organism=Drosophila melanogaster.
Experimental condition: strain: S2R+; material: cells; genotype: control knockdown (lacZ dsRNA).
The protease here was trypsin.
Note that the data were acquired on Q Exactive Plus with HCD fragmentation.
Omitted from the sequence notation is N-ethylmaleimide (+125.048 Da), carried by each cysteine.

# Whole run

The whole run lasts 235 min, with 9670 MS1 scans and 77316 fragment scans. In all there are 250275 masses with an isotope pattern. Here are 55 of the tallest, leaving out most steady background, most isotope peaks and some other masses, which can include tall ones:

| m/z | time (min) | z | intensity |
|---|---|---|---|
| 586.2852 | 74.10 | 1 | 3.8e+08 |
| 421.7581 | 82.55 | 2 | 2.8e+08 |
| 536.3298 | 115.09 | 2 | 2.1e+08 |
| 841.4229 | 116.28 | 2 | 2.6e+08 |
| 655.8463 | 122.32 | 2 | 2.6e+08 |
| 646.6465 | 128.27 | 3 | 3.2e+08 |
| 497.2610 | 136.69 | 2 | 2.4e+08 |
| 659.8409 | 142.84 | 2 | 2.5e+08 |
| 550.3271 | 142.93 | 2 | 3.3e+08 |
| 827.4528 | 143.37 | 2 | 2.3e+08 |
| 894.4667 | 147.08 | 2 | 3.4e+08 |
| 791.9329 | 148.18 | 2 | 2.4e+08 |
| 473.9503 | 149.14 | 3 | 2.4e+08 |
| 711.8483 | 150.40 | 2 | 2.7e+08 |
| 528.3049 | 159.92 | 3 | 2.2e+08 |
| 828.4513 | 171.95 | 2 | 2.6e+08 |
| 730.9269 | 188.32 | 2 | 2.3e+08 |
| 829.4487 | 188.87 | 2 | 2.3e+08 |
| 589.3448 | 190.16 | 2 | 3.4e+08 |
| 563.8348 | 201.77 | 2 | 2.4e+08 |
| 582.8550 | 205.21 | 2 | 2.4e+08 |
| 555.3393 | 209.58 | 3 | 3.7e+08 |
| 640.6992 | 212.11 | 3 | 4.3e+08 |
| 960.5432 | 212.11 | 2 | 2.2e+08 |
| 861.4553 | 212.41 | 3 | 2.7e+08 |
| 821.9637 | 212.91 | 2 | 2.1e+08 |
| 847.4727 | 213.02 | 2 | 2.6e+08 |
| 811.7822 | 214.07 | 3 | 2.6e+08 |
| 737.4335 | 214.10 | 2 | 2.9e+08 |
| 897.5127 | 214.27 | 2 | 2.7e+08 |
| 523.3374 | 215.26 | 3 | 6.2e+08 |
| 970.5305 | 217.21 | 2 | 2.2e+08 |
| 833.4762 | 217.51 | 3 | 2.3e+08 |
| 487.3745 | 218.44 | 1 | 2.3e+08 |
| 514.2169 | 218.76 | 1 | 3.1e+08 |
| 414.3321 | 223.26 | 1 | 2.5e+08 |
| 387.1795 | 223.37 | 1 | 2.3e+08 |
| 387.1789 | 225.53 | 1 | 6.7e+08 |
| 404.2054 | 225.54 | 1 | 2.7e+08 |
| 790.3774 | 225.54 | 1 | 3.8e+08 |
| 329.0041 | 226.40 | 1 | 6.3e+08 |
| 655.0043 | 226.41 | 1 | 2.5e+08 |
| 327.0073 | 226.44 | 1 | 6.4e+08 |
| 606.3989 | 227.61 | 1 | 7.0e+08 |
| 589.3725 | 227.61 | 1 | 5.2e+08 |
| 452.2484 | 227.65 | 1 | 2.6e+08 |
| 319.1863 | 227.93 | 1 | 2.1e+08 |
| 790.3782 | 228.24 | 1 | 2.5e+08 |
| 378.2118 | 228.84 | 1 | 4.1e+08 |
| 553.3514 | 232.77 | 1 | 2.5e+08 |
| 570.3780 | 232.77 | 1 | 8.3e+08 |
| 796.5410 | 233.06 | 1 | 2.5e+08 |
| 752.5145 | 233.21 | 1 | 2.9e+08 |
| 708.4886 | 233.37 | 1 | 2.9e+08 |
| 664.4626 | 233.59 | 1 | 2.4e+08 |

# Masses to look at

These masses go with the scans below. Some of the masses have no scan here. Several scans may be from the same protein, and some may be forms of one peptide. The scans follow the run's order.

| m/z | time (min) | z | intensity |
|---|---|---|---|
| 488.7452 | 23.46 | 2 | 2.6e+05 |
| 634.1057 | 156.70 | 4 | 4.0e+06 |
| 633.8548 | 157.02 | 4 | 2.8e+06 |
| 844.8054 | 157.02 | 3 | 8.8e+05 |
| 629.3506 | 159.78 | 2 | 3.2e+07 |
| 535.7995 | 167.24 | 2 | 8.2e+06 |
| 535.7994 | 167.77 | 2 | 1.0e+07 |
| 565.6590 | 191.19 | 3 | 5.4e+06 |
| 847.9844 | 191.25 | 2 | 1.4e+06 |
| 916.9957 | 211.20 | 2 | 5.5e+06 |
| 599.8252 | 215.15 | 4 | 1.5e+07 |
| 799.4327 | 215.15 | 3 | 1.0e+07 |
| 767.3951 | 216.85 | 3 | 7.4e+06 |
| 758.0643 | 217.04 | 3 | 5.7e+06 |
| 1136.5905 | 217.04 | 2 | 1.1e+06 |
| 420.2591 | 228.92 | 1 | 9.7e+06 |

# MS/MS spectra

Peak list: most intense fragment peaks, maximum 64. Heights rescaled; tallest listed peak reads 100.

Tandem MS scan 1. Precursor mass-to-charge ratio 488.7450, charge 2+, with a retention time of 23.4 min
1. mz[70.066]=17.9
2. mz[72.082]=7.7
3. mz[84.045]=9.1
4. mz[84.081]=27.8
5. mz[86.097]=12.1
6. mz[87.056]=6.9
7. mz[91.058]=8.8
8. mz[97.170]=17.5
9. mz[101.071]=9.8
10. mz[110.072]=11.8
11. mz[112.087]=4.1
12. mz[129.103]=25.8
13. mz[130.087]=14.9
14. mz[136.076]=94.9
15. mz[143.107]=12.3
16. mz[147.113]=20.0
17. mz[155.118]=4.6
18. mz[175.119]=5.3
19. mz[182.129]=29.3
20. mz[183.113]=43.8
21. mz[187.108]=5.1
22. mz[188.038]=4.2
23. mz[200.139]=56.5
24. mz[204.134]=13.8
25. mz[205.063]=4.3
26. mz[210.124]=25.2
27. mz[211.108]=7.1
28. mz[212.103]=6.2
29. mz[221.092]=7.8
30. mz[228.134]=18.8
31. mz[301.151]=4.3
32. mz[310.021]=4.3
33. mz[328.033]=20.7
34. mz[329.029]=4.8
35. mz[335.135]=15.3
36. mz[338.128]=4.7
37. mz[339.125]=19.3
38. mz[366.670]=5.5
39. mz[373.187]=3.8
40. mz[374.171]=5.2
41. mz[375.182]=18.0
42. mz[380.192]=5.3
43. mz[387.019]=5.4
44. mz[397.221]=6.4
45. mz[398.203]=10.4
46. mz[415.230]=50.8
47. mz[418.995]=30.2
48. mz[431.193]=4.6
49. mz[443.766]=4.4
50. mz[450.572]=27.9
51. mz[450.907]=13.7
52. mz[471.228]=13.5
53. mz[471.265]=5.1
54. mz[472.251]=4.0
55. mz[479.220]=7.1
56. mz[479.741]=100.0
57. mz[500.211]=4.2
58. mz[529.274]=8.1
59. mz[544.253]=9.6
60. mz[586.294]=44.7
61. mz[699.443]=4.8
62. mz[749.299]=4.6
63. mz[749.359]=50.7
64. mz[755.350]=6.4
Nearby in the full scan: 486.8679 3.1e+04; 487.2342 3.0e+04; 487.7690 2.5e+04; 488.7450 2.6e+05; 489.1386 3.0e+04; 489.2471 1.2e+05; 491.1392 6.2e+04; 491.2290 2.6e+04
Fragment matches: 147.11 [y1 +K] | 204.13 [y2 +G] | 415.23 [y4 +PN] | 529.27 [y5 +N] | 586.29 [y6 +G] | 749.36 [y7 +Y] | 375.18 [y7^2] | 228.13 [b2 +QV] | 129.10 [y1-H2O] | 130.09 [y1-NH3] | 187.11 [y2-NH3] | 301.15 [y3-NH3] | 397.22 [y4-H2O] | 398.20 [y4-NH3] | 366.67 [y7-NH3^2] | 210.12 [b2-H2O] | 211.11 [b2-NH3] | 373.19 [b3-H2O] | 374.17 [b3-NH3] | 431.19 [b4-NH3] | 544.25 [b5-H2O] | 755.35 [b7-H2O] | 101.07 [a1] | 200.14 [a2] | 479.74 [parent-H2O^2] | 212.10 [internal NP] | 221.09 [internal YG] | 335.14 [internal YGN] | 70.07 [P immonium] | 72.08 [V immonium] | 84.05 [Q-NH3 immonium] | 84.08 [K-NH3 immonium] | 87.06 [N immonium] | 136.08 [Y immonium]
Best match: QVYGNPNGK
How sure: confident
Protein: Multifunctional protein r (r, P05990)

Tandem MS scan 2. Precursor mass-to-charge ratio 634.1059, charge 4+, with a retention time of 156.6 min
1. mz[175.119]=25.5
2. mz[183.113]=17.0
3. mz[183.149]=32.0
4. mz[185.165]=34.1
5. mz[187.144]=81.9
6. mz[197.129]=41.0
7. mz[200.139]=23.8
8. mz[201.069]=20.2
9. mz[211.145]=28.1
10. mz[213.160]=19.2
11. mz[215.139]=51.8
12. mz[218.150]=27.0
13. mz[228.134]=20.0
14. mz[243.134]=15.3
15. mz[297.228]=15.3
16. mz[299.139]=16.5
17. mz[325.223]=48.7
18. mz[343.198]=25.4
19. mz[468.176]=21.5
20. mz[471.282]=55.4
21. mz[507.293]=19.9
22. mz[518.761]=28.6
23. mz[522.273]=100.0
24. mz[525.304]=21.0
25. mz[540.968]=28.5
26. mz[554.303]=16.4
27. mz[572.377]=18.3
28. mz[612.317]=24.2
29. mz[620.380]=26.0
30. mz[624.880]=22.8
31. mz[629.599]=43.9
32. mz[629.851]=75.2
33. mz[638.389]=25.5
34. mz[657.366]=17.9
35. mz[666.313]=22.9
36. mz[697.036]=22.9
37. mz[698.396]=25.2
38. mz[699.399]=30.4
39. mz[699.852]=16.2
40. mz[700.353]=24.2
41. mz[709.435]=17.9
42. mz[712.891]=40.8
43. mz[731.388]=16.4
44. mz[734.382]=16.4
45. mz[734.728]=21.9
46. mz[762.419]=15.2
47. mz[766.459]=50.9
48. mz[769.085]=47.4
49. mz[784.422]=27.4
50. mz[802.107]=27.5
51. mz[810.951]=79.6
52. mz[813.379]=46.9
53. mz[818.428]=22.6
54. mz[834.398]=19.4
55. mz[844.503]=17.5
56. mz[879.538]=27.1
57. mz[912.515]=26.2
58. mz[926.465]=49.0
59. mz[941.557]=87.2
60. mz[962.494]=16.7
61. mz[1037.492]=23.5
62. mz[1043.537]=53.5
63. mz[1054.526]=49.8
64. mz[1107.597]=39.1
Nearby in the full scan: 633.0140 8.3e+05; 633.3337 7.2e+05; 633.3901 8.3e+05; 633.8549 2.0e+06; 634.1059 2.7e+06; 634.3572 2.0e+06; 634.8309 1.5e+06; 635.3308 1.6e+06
Fragment matches: 218.15 [y2 +AK] | 572.38 [y5 +QLL] | 709.44 [y6 +H] | 766.46 [y7 +G] | 879.54 [y8 +L] | 1107.60 [y9 +C] | 554.30 [y9^2] | 712.89 [y12^2 +FGI] | 762.42 [y13^2 +V] | 810.95 [y14^2 +P] | 540.97 [y14^3] | 731.39 [y19^3] | 769.09 [y20^3 +I] | 802.11 [y21^3 +V] | 784.42 [b7] | 912.52 [b8 +K] | 697.04 [b18^3] | 734.73 [b19^3 +L] | 200.14 [y2-H2O] | 211.15 [b2-NH3] | 818.43 [b14-H2O^2] | 629.60 [parent-NH3^4] | 325.22 [internal KPV] | 629.85 [parent-NH3^4 iso1]
Best match: KVIEEGQKPVFGICLGHQLLAK as its M+1 isotope
How sure: confident
Protein: Multifunctional protein r (r, P05990)

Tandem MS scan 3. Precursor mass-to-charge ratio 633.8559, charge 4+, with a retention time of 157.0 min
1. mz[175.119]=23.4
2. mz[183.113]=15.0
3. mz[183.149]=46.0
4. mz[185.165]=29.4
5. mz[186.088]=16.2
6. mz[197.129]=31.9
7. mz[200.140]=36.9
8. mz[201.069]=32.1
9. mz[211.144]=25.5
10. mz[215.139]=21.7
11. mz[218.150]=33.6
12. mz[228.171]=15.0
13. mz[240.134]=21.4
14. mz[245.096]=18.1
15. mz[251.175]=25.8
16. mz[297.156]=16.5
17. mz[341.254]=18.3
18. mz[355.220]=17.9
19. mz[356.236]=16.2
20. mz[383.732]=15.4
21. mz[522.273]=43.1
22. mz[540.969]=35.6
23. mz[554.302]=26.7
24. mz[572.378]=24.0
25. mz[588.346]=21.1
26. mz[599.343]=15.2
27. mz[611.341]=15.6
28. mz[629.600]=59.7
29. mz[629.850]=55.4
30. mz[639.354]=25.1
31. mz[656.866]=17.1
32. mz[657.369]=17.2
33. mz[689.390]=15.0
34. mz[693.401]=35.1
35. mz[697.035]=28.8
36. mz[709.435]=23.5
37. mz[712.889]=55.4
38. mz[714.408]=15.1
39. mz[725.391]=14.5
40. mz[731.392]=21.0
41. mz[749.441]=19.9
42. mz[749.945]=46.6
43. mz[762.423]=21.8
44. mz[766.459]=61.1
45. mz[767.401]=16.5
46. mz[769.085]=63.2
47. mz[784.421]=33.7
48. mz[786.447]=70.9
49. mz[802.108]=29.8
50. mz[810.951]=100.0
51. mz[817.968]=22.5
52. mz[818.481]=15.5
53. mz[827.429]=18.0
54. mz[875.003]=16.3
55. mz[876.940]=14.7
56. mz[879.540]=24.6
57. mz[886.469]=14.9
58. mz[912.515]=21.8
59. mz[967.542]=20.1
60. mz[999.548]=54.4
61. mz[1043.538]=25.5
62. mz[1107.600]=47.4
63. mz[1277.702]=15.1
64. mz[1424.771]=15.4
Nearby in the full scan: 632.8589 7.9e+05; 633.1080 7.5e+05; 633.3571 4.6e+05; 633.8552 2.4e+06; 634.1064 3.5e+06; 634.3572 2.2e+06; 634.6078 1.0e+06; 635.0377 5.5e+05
Fragment matches: 218.15 [y2 +AK] | 572.38 [y5 +QLL] | 709.44 [y6 +H] | 355.22 [y6^2] | 766.46 [y7 +G] | 383.73 [y7^2] | 879.54 [y8 +L] | 1107.60 [y9 +C] | 554.30 [y9^2] | 1277.70 [y11 +GI] | 639.35 [y11^2] | 1424.77 [y12 +F] | 712.89 [y12^2] | 762.42 [y13^2 +V] | 810.95 [y14^2 +P] | 540.97 [y14^3] | 875.00 [y15^2 +K] | 967.54 [y17^2 +GQ] | 731.39 [y19^3 +EE] | 769.09 [y20^3 +I] | 802.11 [y21^3 +V] | 228.17 [b2 +KV] | 341.25 [b3 +I] | 599.34 [b5 +EE] | 784.42 [b7 +GQ] | 912.52 [b8 +K] | 656.87 [b12^2] | 827.43 [b14^2 +IC] | 697.04 [b18^3] | 200.14 [y2-H2O] | 211.14 [b2-NH3] | 767.40 [b7-NH3] | 629.60 [parent-NH3^4] | 186.09 [internal GQ] | 197.13 [internal PV] | 629.85 [parent-NH3^4 iso1] | 657.37 [b12^2 iso1]
Best match: KVIEEGQKPVFGICLGHQLLAK
How sure: confident
Protein: Multifunctional protein r (r, P05990)

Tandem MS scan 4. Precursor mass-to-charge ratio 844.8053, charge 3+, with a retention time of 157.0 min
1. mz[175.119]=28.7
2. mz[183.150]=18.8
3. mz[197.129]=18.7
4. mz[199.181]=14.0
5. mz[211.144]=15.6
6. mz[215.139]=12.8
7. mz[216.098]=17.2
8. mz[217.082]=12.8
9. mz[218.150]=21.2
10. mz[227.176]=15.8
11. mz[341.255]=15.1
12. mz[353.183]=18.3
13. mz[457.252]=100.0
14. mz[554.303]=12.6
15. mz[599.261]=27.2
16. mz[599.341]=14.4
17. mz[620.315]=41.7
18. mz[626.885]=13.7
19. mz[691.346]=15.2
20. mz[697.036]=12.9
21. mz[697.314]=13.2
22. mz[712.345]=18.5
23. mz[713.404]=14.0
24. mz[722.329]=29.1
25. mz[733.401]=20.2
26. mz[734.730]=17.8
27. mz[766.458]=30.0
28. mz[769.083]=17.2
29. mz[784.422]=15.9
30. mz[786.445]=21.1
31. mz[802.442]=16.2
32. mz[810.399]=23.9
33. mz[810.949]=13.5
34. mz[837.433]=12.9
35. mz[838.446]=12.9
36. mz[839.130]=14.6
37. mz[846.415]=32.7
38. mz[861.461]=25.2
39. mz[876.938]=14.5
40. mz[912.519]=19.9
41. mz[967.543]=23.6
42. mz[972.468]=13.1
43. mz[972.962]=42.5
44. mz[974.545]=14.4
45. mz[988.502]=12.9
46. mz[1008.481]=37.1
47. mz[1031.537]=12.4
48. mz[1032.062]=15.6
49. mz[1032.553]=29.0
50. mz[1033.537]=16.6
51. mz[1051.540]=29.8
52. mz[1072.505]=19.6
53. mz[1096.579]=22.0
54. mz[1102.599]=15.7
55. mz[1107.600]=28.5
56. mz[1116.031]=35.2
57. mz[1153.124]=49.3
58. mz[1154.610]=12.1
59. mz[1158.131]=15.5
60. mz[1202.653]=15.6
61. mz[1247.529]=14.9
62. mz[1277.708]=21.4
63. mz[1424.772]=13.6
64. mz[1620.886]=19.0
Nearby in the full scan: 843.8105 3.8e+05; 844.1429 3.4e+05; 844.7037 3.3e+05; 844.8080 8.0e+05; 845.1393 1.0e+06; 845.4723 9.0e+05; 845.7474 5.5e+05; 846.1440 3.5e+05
Same neutral mass as scan 3, at another charge and at about the same time. The peaks in common include scan 3's y7, y9, y9^2, y11, y12, y14^2, y17^2 and y20^3.
Fragment matches: 218.15 [y2 +AK] | 766.46 [y7] | 1107.60 [y9 +CL] | 554.30 [y9^2] | 1277.71 [y11 +GI] | 1424.77 [y12 +F] | 1620.89 [y14 +PV] | 810.95 [y14^2] | 967.54 [y17^2 +GQK] | 1032.06 [y18^2 +E] | 1096.58 [y19^2 +E] | 1153.12 [y20^2 +I] | 769.08 [y20^3] | 1202.65 [y21^2 +V] | 341.26 [b3 +KVI] | 599.34 [b5 +EE] | 784.42 [b7 +GQ] | 912.52 [b8 +K] | 713.40 [b13^2] | 1158.13 [b20^2] | 802.44 [y14-NH3^2] | 211.14 [b2-NH3] | 839.13 [parent-NH3^3]
Best match: KVIEEGQKPVFGICLGHQLLAK
How sure: confident
Protein: Multifunctional protein r (r, P05990)

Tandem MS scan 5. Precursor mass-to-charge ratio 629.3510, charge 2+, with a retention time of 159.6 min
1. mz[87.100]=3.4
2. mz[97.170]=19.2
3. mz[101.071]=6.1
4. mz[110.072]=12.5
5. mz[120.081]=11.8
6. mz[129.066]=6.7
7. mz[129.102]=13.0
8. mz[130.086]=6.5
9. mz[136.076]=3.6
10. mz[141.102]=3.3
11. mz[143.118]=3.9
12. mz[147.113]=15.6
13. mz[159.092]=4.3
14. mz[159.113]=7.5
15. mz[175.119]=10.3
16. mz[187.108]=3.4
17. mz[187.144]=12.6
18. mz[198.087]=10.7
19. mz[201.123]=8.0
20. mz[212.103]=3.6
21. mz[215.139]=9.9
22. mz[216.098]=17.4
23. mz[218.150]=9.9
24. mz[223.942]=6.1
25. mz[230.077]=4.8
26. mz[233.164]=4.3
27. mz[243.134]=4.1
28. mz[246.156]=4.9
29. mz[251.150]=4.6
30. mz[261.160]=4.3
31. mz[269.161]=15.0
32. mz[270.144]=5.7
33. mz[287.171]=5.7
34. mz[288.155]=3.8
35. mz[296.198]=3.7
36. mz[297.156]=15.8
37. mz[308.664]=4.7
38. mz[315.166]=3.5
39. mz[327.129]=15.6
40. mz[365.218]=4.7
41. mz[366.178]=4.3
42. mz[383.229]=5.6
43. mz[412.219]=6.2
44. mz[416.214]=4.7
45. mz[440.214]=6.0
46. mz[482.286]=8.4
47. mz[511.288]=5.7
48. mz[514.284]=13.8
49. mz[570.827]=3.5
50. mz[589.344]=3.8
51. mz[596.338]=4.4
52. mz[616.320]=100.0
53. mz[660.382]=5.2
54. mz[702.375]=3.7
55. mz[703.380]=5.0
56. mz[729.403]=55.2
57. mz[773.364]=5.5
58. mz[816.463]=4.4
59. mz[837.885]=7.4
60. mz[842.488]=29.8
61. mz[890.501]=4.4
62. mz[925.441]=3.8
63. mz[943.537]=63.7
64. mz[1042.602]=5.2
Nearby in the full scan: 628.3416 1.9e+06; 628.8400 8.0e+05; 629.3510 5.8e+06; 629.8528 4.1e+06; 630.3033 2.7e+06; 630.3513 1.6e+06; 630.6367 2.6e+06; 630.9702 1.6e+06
Fragment matches: 175.12 [y1 +R] | 246.16 [y2 +A] | 616.32 [y5 +PWS] | 729.40 [y6 +L] | 842.49 [y7 +L] | 943.54 [y8 +T] | 1042.60 [y9 +V] | 129.07 [b2 +GA] | 216.10 [b3 +S] | 315.17 [b4 +V] | 416.21 [b5 +T] | 198.09 [b3-H2O] | 297.16 [b4-H2O] | 511.29 [b6-H2O] | 101.07 [a2] | 287.17 [a4] | 159.11 [internal SV-CO] | 187.11 [internal SV] | 187.14 [internal TL-CO] | 201.12 [internal VT] | 215.14 [internal TL] | 270.14 [internal SVT-H2O] | 288.16 [internal SVT] | 159.09 [W immonium]
Best match: GASVTLLPWSAR
How sure: confident
Protein: Multifunctional protein r (r, P05990)

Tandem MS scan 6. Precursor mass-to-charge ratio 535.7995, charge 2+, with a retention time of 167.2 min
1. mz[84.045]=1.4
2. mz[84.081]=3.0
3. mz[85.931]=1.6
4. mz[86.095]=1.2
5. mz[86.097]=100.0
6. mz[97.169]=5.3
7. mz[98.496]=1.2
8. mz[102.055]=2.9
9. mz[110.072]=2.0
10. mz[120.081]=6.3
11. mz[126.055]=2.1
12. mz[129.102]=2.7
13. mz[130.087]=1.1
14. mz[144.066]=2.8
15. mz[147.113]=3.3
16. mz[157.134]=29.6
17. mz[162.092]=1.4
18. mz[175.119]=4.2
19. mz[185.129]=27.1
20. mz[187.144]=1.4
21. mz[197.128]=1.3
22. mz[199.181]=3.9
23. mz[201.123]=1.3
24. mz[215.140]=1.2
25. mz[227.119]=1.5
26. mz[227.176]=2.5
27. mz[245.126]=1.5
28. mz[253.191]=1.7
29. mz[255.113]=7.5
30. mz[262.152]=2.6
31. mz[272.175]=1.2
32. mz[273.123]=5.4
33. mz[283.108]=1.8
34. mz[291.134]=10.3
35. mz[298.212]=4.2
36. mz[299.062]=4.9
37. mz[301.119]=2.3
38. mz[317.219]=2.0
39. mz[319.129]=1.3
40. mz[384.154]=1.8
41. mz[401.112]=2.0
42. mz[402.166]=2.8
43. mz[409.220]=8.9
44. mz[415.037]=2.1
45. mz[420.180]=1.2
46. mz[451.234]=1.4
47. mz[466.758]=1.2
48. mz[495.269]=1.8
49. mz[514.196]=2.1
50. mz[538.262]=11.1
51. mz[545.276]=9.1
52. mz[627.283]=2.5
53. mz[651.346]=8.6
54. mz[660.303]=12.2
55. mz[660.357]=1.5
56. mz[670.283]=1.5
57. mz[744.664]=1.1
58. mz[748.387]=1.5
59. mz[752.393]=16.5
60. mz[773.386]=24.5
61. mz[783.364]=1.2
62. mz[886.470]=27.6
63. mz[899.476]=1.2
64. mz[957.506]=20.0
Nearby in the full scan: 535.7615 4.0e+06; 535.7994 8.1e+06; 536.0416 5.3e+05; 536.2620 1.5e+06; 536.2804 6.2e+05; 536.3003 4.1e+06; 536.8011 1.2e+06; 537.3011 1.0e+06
Fragment matches: 147.11 [y1 +K] | 317.22 [y3 +GL] | 545.28 [y4 +C] | 660.30 [y5 +D] | 773.39 [y6 +L] | 886.47 [y7 +I] | 957.51 [y8 +A] | 185.13 [b2 +IA] | 298.21 [b3 +I] | 129.10 [y1-H2O] | 130.09 [y1-NH3] | 157.13 [a2] | 199.18 [internal IL-CO] | 227.18 [internal IL] | 401.11 [internal DCG] | 514.20 [internal LDCG] | 84.08 [K-NH3 immonium] | 86.10 [L/I immonium]
Best match: IAILDCGLK
How sure: confident
Protein: Multifunctional protein r (r, P05990)

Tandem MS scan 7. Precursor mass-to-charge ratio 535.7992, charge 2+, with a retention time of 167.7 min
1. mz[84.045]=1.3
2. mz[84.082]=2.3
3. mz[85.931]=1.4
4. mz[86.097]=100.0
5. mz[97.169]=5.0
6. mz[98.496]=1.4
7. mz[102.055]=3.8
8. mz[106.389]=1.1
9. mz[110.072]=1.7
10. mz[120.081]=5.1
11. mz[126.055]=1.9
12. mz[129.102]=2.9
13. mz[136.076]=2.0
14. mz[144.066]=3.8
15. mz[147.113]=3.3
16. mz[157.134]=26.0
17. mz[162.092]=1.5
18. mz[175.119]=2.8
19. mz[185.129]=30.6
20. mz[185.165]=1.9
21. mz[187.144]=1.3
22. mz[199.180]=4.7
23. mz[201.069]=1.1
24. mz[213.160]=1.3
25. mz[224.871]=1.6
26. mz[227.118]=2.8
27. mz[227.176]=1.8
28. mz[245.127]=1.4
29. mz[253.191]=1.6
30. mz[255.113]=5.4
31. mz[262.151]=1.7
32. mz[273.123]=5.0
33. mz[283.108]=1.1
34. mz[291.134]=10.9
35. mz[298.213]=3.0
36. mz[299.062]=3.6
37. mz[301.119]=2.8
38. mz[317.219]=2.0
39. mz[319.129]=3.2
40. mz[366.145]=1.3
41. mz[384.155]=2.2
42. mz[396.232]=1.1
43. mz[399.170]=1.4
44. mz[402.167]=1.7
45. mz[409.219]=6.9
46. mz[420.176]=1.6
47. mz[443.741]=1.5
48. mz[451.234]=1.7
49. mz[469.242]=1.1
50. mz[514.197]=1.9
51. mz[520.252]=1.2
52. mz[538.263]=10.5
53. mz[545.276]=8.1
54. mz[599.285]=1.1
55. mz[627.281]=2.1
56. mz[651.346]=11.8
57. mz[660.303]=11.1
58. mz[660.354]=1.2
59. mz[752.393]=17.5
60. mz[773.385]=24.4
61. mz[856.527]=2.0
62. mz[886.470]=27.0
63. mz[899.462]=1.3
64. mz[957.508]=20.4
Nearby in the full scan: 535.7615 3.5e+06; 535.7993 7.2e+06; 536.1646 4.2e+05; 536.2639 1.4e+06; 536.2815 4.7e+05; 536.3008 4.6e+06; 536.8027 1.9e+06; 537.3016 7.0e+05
Same precursor as scan 6 and at about the same time. Recurring here: scan 6's b3, y1, y3, y4, y5, y6, y7 and y8.
Fragment matches: 147.11 [y1 +K] | 317.22 [y3 +GL] | 545.28 [y4 +C] | 660.30 [y5 +D] | 773.39 [y6 +L] | 886.47 [y7 +I] | 443.74 [y7^2] | 957.51 [y8 +A] | 185.13 [b2 +IA] | 298.21 [b3 +I] | 129.10 [y1-H2O] | 157.13 [a2] | 199.18 [internal IL-CO] | 227.18 [internal IL] | 399.17 [internal CGL] | 514.20 [internal LDCG] | 84.08 [K-NH3 immonium] | 86.10 [L/I immonium]
Best match: IAILDCGLK
How sure: confident
Protein: Multifunctional protein r (r, P05990)

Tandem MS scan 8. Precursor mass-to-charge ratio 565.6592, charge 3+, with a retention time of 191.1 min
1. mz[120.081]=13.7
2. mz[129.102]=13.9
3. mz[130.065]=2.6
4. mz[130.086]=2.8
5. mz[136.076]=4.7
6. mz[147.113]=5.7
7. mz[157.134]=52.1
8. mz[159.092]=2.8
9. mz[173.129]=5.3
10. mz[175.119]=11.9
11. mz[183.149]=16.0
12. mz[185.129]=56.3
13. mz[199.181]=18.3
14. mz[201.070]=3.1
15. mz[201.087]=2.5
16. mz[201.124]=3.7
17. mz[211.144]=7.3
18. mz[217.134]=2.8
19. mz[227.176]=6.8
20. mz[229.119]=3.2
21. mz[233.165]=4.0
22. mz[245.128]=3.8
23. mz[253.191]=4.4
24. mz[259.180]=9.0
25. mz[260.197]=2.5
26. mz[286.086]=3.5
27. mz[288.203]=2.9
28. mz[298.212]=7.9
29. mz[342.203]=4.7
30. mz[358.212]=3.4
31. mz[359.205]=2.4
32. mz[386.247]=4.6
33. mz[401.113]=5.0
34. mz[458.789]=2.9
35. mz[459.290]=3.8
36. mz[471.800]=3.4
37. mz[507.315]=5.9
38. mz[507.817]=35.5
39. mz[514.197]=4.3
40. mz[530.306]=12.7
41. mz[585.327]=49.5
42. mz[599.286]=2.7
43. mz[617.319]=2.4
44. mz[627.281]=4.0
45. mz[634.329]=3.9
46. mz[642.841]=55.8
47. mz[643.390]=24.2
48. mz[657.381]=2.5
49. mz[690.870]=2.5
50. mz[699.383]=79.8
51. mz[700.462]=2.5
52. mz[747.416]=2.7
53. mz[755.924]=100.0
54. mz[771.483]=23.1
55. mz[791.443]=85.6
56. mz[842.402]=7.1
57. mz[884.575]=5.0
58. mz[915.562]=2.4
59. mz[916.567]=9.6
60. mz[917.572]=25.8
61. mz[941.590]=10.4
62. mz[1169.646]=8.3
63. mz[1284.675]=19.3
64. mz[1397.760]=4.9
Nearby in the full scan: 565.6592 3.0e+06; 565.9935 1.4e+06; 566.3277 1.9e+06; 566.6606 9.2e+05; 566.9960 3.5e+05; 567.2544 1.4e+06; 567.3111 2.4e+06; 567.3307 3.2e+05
Compared with scan 6, the neutral mass is about 624.37 Da heavier. Shared peaks include that scan's b2 and b3. Moved by the same mass: scan 6's y1 to 771.48 (y6 here), y3 to 941.59 (y8 here), y4 to 1169.65 (y9 here), y5 to 1284.68 (y10 here), y6 to 1397.76 (y11 here).
Fragment matches: 175.12 [y1 +R] | 288.20 [y2 +L] | 530.31 [y4 +NQ] | 643.39 [y5 +L] | 771.48 [y6 +K] | 386.25 [y6^2] | 884.58 [y7 +L] | 941.59 [y8 +G] | 1169.65 [y9 +C] | 585.33 [y9^2] | 1284.68 [y10 +D] | 642.84 [y10^2] | 1397.76 [y11 +L] | 699.38 [y11^2] | 755.92 [y12^2 +I] | 791.44 [y13^2 +A] | 185.13 [b2 +IA] | 298.21 [b3 +I] | 634.33 [y10-NH3^2] | 690.87 [y11-NH3^2] | 747.42 [y12-NH3^2] | 157.13 [a2] | 199.18 [internal IL-CO] | 201.12 [internal LD-CO] | 227.18 [internal IL] | 229.12 [internal LD] | 286.09 [internal CG] | 342.20 [internal ILD] | 401.11 [internal DCG] | 514.20 [internal LDCG]
Best match: IAILDCGLKLNQLR
How sure: confident
Protein: Multifunctional protein r (r, P05990)

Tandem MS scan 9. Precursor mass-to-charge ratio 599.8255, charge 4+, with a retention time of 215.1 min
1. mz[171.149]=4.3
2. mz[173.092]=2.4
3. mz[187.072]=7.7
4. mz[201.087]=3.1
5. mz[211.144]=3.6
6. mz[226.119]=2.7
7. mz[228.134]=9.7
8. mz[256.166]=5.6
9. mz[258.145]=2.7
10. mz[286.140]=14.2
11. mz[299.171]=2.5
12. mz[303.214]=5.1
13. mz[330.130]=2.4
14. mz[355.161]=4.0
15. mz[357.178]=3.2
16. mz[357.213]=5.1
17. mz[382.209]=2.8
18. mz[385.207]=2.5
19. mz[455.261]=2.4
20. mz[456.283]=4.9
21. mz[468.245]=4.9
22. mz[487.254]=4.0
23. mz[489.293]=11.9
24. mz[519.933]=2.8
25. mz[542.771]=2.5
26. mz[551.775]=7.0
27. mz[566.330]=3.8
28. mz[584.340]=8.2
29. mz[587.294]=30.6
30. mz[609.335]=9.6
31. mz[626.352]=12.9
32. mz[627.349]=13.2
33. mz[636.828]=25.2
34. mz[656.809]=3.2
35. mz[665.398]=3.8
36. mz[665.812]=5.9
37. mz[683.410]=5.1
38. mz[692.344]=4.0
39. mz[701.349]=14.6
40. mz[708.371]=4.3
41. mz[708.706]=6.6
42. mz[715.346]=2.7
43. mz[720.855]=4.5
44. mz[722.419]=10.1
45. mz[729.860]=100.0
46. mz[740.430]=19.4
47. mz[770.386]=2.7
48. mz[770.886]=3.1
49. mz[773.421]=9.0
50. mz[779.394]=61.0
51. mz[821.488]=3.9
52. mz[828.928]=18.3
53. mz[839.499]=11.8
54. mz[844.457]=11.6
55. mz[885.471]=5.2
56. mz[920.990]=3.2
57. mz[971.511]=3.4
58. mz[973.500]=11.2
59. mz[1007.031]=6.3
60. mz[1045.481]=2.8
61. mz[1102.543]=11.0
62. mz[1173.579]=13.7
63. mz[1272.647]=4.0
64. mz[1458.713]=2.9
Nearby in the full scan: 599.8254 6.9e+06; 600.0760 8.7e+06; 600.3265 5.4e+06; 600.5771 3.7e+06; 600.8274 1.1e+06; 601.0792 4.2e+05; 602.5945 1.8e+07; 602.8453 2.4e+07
Fragment matches: 303.21 [y2 +RK] | 489.29 [y3 +W] | 626.35 [y4 +H] | 773.42 [y5 +F] | 844.46 [y6 +A] | 973.50 [y7 +E] | 487.25 [y7^2] | 1102.54 [y8 +E] | 551.78 [y8^2] | 1173.58 [y9 +A] | 587.29 [y9^2] | 1272.65 [y10 +V] | 636.83 [y10^2] | 701.35 [y11^2 +E] | 1458.71 [y12 +G] | 729.86 [y12^2] | 779.39 [y13^2 +V] | 519.93 [y13^3] | 828.93 [y14^2 +V] | 885.47 [y15^2 +L] | 920.99 [y16^2 +A] | 971.51 [y17^2 +T] | 1007.03 [y18^2 +A] | 256.17 [b3 +GVV] | 455.26 [b5 +QA] | 627.35 [b7 +TA] | 740.43 [b8 +L] | 839.50 [b9 +V] | 542.77 [y8-H2O^2] | 692.34 [y11-H2O^2] | 720.86 [y12-H2O^2] | 770.39 [y13-H2O^2] | 770.89 [y13-NH3^2] | 609.34 [b7-H2O] | 722.42 [b8-H2O] | 821.49 [b9-H2O] | 173.09 [internal AT] | 187.07 [internal GE] | 201.09 [internal AE] | 228.13 [internal VQ] | 286.14 [internal VGE] | 299.17 [internal VQA] | 330.13 [internal AEE] | 357.18 [internal GEVA] | 357.21 [internal ATAL] | 385.21 [internal VVGE]
Best match: GVVQATALVVGEVAEEAFHWRK
How sure: confident
Protein: Multifunctional protein r (r, P05990)

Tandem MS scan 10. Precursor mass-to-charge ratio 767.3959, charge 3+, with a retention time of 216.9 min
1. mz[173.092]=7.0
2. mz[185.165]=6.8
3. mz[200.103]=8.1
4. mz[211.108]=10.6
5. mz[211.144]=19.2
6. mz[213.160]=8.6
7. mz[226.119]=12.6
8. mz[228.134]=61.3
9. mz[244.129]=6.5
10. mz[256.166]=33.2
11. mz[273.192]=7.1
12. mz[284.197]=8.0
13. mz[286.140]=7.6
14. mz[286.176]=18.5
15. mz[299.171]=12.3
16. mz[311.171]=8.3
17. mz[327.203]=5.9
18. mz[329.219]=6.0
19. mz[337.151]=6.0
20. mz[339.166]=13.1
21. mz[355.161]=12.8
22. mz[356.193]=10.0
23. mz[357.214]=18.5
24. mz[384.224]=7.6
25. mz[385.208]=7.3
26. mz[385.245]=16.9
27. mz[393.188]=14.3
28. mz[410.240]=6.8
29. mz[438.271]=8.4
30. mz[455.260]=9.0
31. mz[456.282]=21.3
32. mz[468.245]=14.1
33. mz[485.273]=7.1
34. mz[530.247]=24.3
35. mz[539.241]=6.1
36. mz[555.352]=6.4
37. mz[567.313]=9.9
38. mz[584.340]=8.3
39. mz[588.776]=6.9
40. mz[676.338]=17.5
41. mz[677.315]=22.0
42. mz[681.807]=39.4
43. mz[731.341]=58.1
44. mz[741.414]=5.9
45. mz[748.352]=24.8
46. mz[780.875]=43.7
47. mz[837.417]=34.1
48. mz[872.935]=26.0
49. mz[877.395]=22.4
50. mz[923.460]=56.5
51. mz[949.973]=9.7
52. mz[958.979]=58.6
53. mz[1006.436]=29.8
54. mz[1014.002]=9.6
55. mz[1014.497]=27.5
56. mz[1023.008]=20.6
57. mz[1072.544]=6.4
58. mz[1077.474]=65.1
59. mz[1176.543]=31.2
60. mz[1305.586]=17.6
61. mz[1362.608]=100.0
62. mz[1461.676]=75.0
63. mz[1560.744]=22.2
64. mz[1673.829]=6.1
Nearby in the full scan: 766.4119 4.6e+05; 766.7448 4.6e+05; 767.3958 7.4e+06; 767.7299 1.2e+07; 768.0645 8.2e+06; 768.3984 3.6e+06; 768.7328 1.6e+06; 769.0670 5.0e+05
Relative to scan 9, the neutral mass is about 96.11 Da lighter. The peaks in common include that scan's b3 and b5. Moved by the same mass: that scan's y3 to 393.19 (y2 here), y4 to 530.25 (y3 here), y5 to 677.32 (y4 here), y6 to 748.35 (y5 here), y7 to 877.40 (y6 here).
Fragment matches: 393.19 [y2 +W[Dioxidation]R] | 530.25 [y3 +H] | 677.32 [y4 +F] | 748.35 [y5 +A] | 877.40 [y6 +E] | 1006.44 [y7 +E] | 1077.47 [y8 +A] | 539.24 [y8^2] | 1176.54 [y9 +V] | 588.78 [y9^2] | 1305.59 [y10 +E] | 1362.61 [y11 +G] | 681.81 [y11^2] | 1461.68 [y12 +V] | 731.34 [y12^2] | 1560.74 [y13 +V] | 780.88 [y13^2] | 1673.83 [y14 +L] | 837.42 [y14^2] | 872.94 [y15^2 +A] | 923.46 [y16^2 +T] | 958.98 [y17^2 +A] | 1023.01 [y18^2 +Q] | 1072.54 [y19^2 +V] | 256.17 [b3 +GVV] | 384.22 [b4 +Q] | 455.26 [b5 +A] | 949.97 [y17-H2O^2] | 1014.00 [y18-H2O^2] | 1014.50 [y18-NH3^2] | 173.09 [internal AT] | 185.17 [internal LV-CO] | 200.10 [internal QA] | 213.16 [internal LV] | 226.12 [internal ATA-H2O] | 228.13 [internal VQ] | 244.13 [internal ATA] | 284.20 [internal ALV] | 286.14 [internal VGE] | 286.18 [internal TAL] | 299.17 [internal VQA] | 327.20 [internal VVQ] | 357.21 [internal ATAL] | 385.21 [internal VVGE] | 385.25 [internal TALV]
Best match: GVVQATALVVGEVAEEAFHW[Dioxidation]R
How sure: fairly confident
Protein: Multifunctional protein r (r, P05990)

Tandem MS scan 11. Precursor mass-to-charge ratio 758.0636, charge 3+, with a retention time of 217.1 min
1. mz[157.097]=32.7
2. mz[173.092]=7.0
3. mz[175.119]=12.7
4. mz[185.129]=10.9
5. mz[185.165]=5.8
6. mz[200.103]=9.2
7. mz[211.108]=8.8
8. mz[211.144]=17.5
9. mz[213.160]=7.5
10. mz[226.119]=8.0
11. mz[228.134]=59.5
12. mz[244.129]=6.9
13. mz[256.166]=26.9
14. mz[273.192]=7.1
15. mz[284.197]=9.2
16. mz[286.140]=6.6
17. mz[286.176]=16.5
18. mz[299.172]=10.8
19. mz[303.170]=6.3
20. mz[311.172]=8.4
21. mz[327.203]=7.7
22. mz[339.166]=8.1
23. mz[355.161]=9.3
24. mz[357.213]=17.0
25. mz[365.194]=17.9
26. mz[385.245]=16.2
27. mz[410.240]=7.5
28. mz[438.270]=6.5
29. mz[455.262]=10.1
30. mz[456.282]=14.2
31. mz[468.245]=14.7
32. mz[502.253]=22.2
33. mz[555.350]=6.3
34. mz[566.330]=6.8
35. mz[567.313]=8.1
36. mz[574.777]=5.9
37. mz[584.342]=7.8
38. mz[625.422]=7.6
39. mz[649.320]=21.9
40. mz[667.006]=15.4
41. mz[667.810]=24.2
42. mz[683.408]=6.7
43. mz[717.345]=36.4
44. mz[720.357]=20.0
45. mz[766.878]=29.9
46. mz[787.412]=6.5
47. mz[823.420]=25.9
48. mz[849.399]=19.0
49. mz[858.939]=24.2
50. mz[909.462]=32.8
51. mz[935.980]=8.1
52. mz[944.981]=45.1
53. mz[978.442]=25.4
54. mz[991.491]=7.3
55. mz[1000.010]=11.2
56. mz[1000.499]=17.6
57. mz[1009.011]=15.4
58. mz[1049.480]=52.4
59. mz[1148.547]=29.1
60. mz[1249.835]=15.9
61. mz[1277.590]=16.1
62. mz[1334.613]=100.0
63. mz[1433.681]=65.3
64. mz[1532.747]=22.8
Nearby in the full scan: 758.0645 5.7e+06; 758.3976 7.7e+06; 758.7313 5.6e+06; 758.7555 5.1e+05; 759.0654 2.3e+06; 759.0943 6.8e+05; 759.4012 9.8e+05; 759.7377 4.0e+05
Compared with scan 10, the neutral mass is about 28.00 Da lighter. The peaks in common include scan 10's b3 and b5. Moved by the same mass: that scan's y2 to 365.19, y3 to 502.25, y4 to 649.32, y5 to 720.36, y6 to 849.40.
Fragment matches: 175.12 [y1 +R] | 365.19 [y2 +W[Trp->Kynurenin]] | 502.25 [y3 +H] | 649.32 [y4 +F] | 720.36 [y5 +A] | 849.40 [y6 +E] | 978.44 [y7 +E] | 1049.48 [y8 +A] | 1148.55 [y9 +V] | 574.78 [y9^2] | 1277.59 [y10 +E] | 1334.61 [y11 +G] | 667.81 [y11^2] | 1433.68 [y12 +V] | 717.35 [y12^2] | 1532.75 [y13 +V] | 766.88 [y13^2] | 823.42 [y14^2 +L] | 858.94 [y15^2 +A] | 909.46 [y16^2 +T] | 944.98 [y17^2 +A] | 1009.01 [y18^2 +Q] | 157.10 [b2 +GV] | 256.17 [b3 +V] | 455.26 [b5 +QA] | 935.98 [y17-H2O^2] | 1000.01 [y18-H2O^2] | 1000.50 [y18-NH3^2] | 173.09 [internal AT] | 185.13 [internal AL] | 185.17 [internal LV-CO] | 200.10 [internal QA] | 213.16 [internal LV] | 226.12 [internal ATA-H2O] | 228.13 [internal VQ] | 244.13 [internal ATA] | 284.20 [internal ALV] | 286.14 [internal VGE] | 286.18 [internal TAL] | 299.17 [internal VQA] | 327.20 [internal VVQ] | 357.21 [internal ATAL] | 385.25 [internal TALV]
Best match: GVVQATALVVGEVAEEAFHW[Trp->Kynurenin]R
How sure: fairly confident
Protein: Multifunctional protein r (r, P05990)

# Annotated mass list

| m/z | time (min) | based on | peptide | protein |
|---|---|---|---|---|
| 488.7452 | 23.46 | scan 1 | QVYGNPNGK | r |
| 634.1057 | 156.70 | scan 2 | KVIEEGQKPVFGICLGHQLLAK as its M+1 isotope | r |
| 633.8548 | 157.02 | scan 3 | KVIEEGQKPVFGICLGHQLLAK | r |
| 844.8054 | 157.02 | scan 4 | KVIEEGQKPVFGICLGHQLLAK | r |
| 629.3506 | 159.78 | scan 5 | GASVTLLPWSAR | r |
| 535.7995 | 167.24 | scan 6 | IAILDCGLK | r |
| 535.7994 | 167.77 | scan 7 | IAILDCGLK | r |
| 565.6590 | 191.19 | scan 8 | IAILDCGLKLNQLR | r |
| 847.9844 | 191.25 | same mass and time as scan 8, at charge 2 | IAILDCGLKLNQLR | r |
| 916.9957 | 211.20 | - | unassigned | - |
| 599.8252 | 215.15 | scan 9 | GVVQATALVVGEVAEEAFHWRK | r |
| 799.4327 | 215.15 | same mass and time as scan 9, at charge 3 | GVVQATALVVGEVAEEAFHWRK | r |
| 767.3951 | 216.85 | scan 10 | GVVQATALVVGEVAEEAFHW[Dioxidation]R | r |
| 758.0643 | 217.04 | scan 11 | GVVQATALVVGEVAEEAFHW[Trp->Kynurenin]R | r |
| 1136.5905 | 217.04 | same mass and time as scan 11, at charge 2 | GVVQATALVVGEVAEEAFHW[Trp->Kynurenin]R | r |
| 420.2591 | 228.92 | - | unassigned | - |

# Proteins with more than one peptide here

- Scans 1, 2, 3, 4, 5, 6, 7, 8, 9, 10 and 11: 7 peptides of Multifunctional protein r (r, P05990). These scans cover residues 92-113, 184-192, 196-209, 215-226 and 256-277 of its 2224 residues.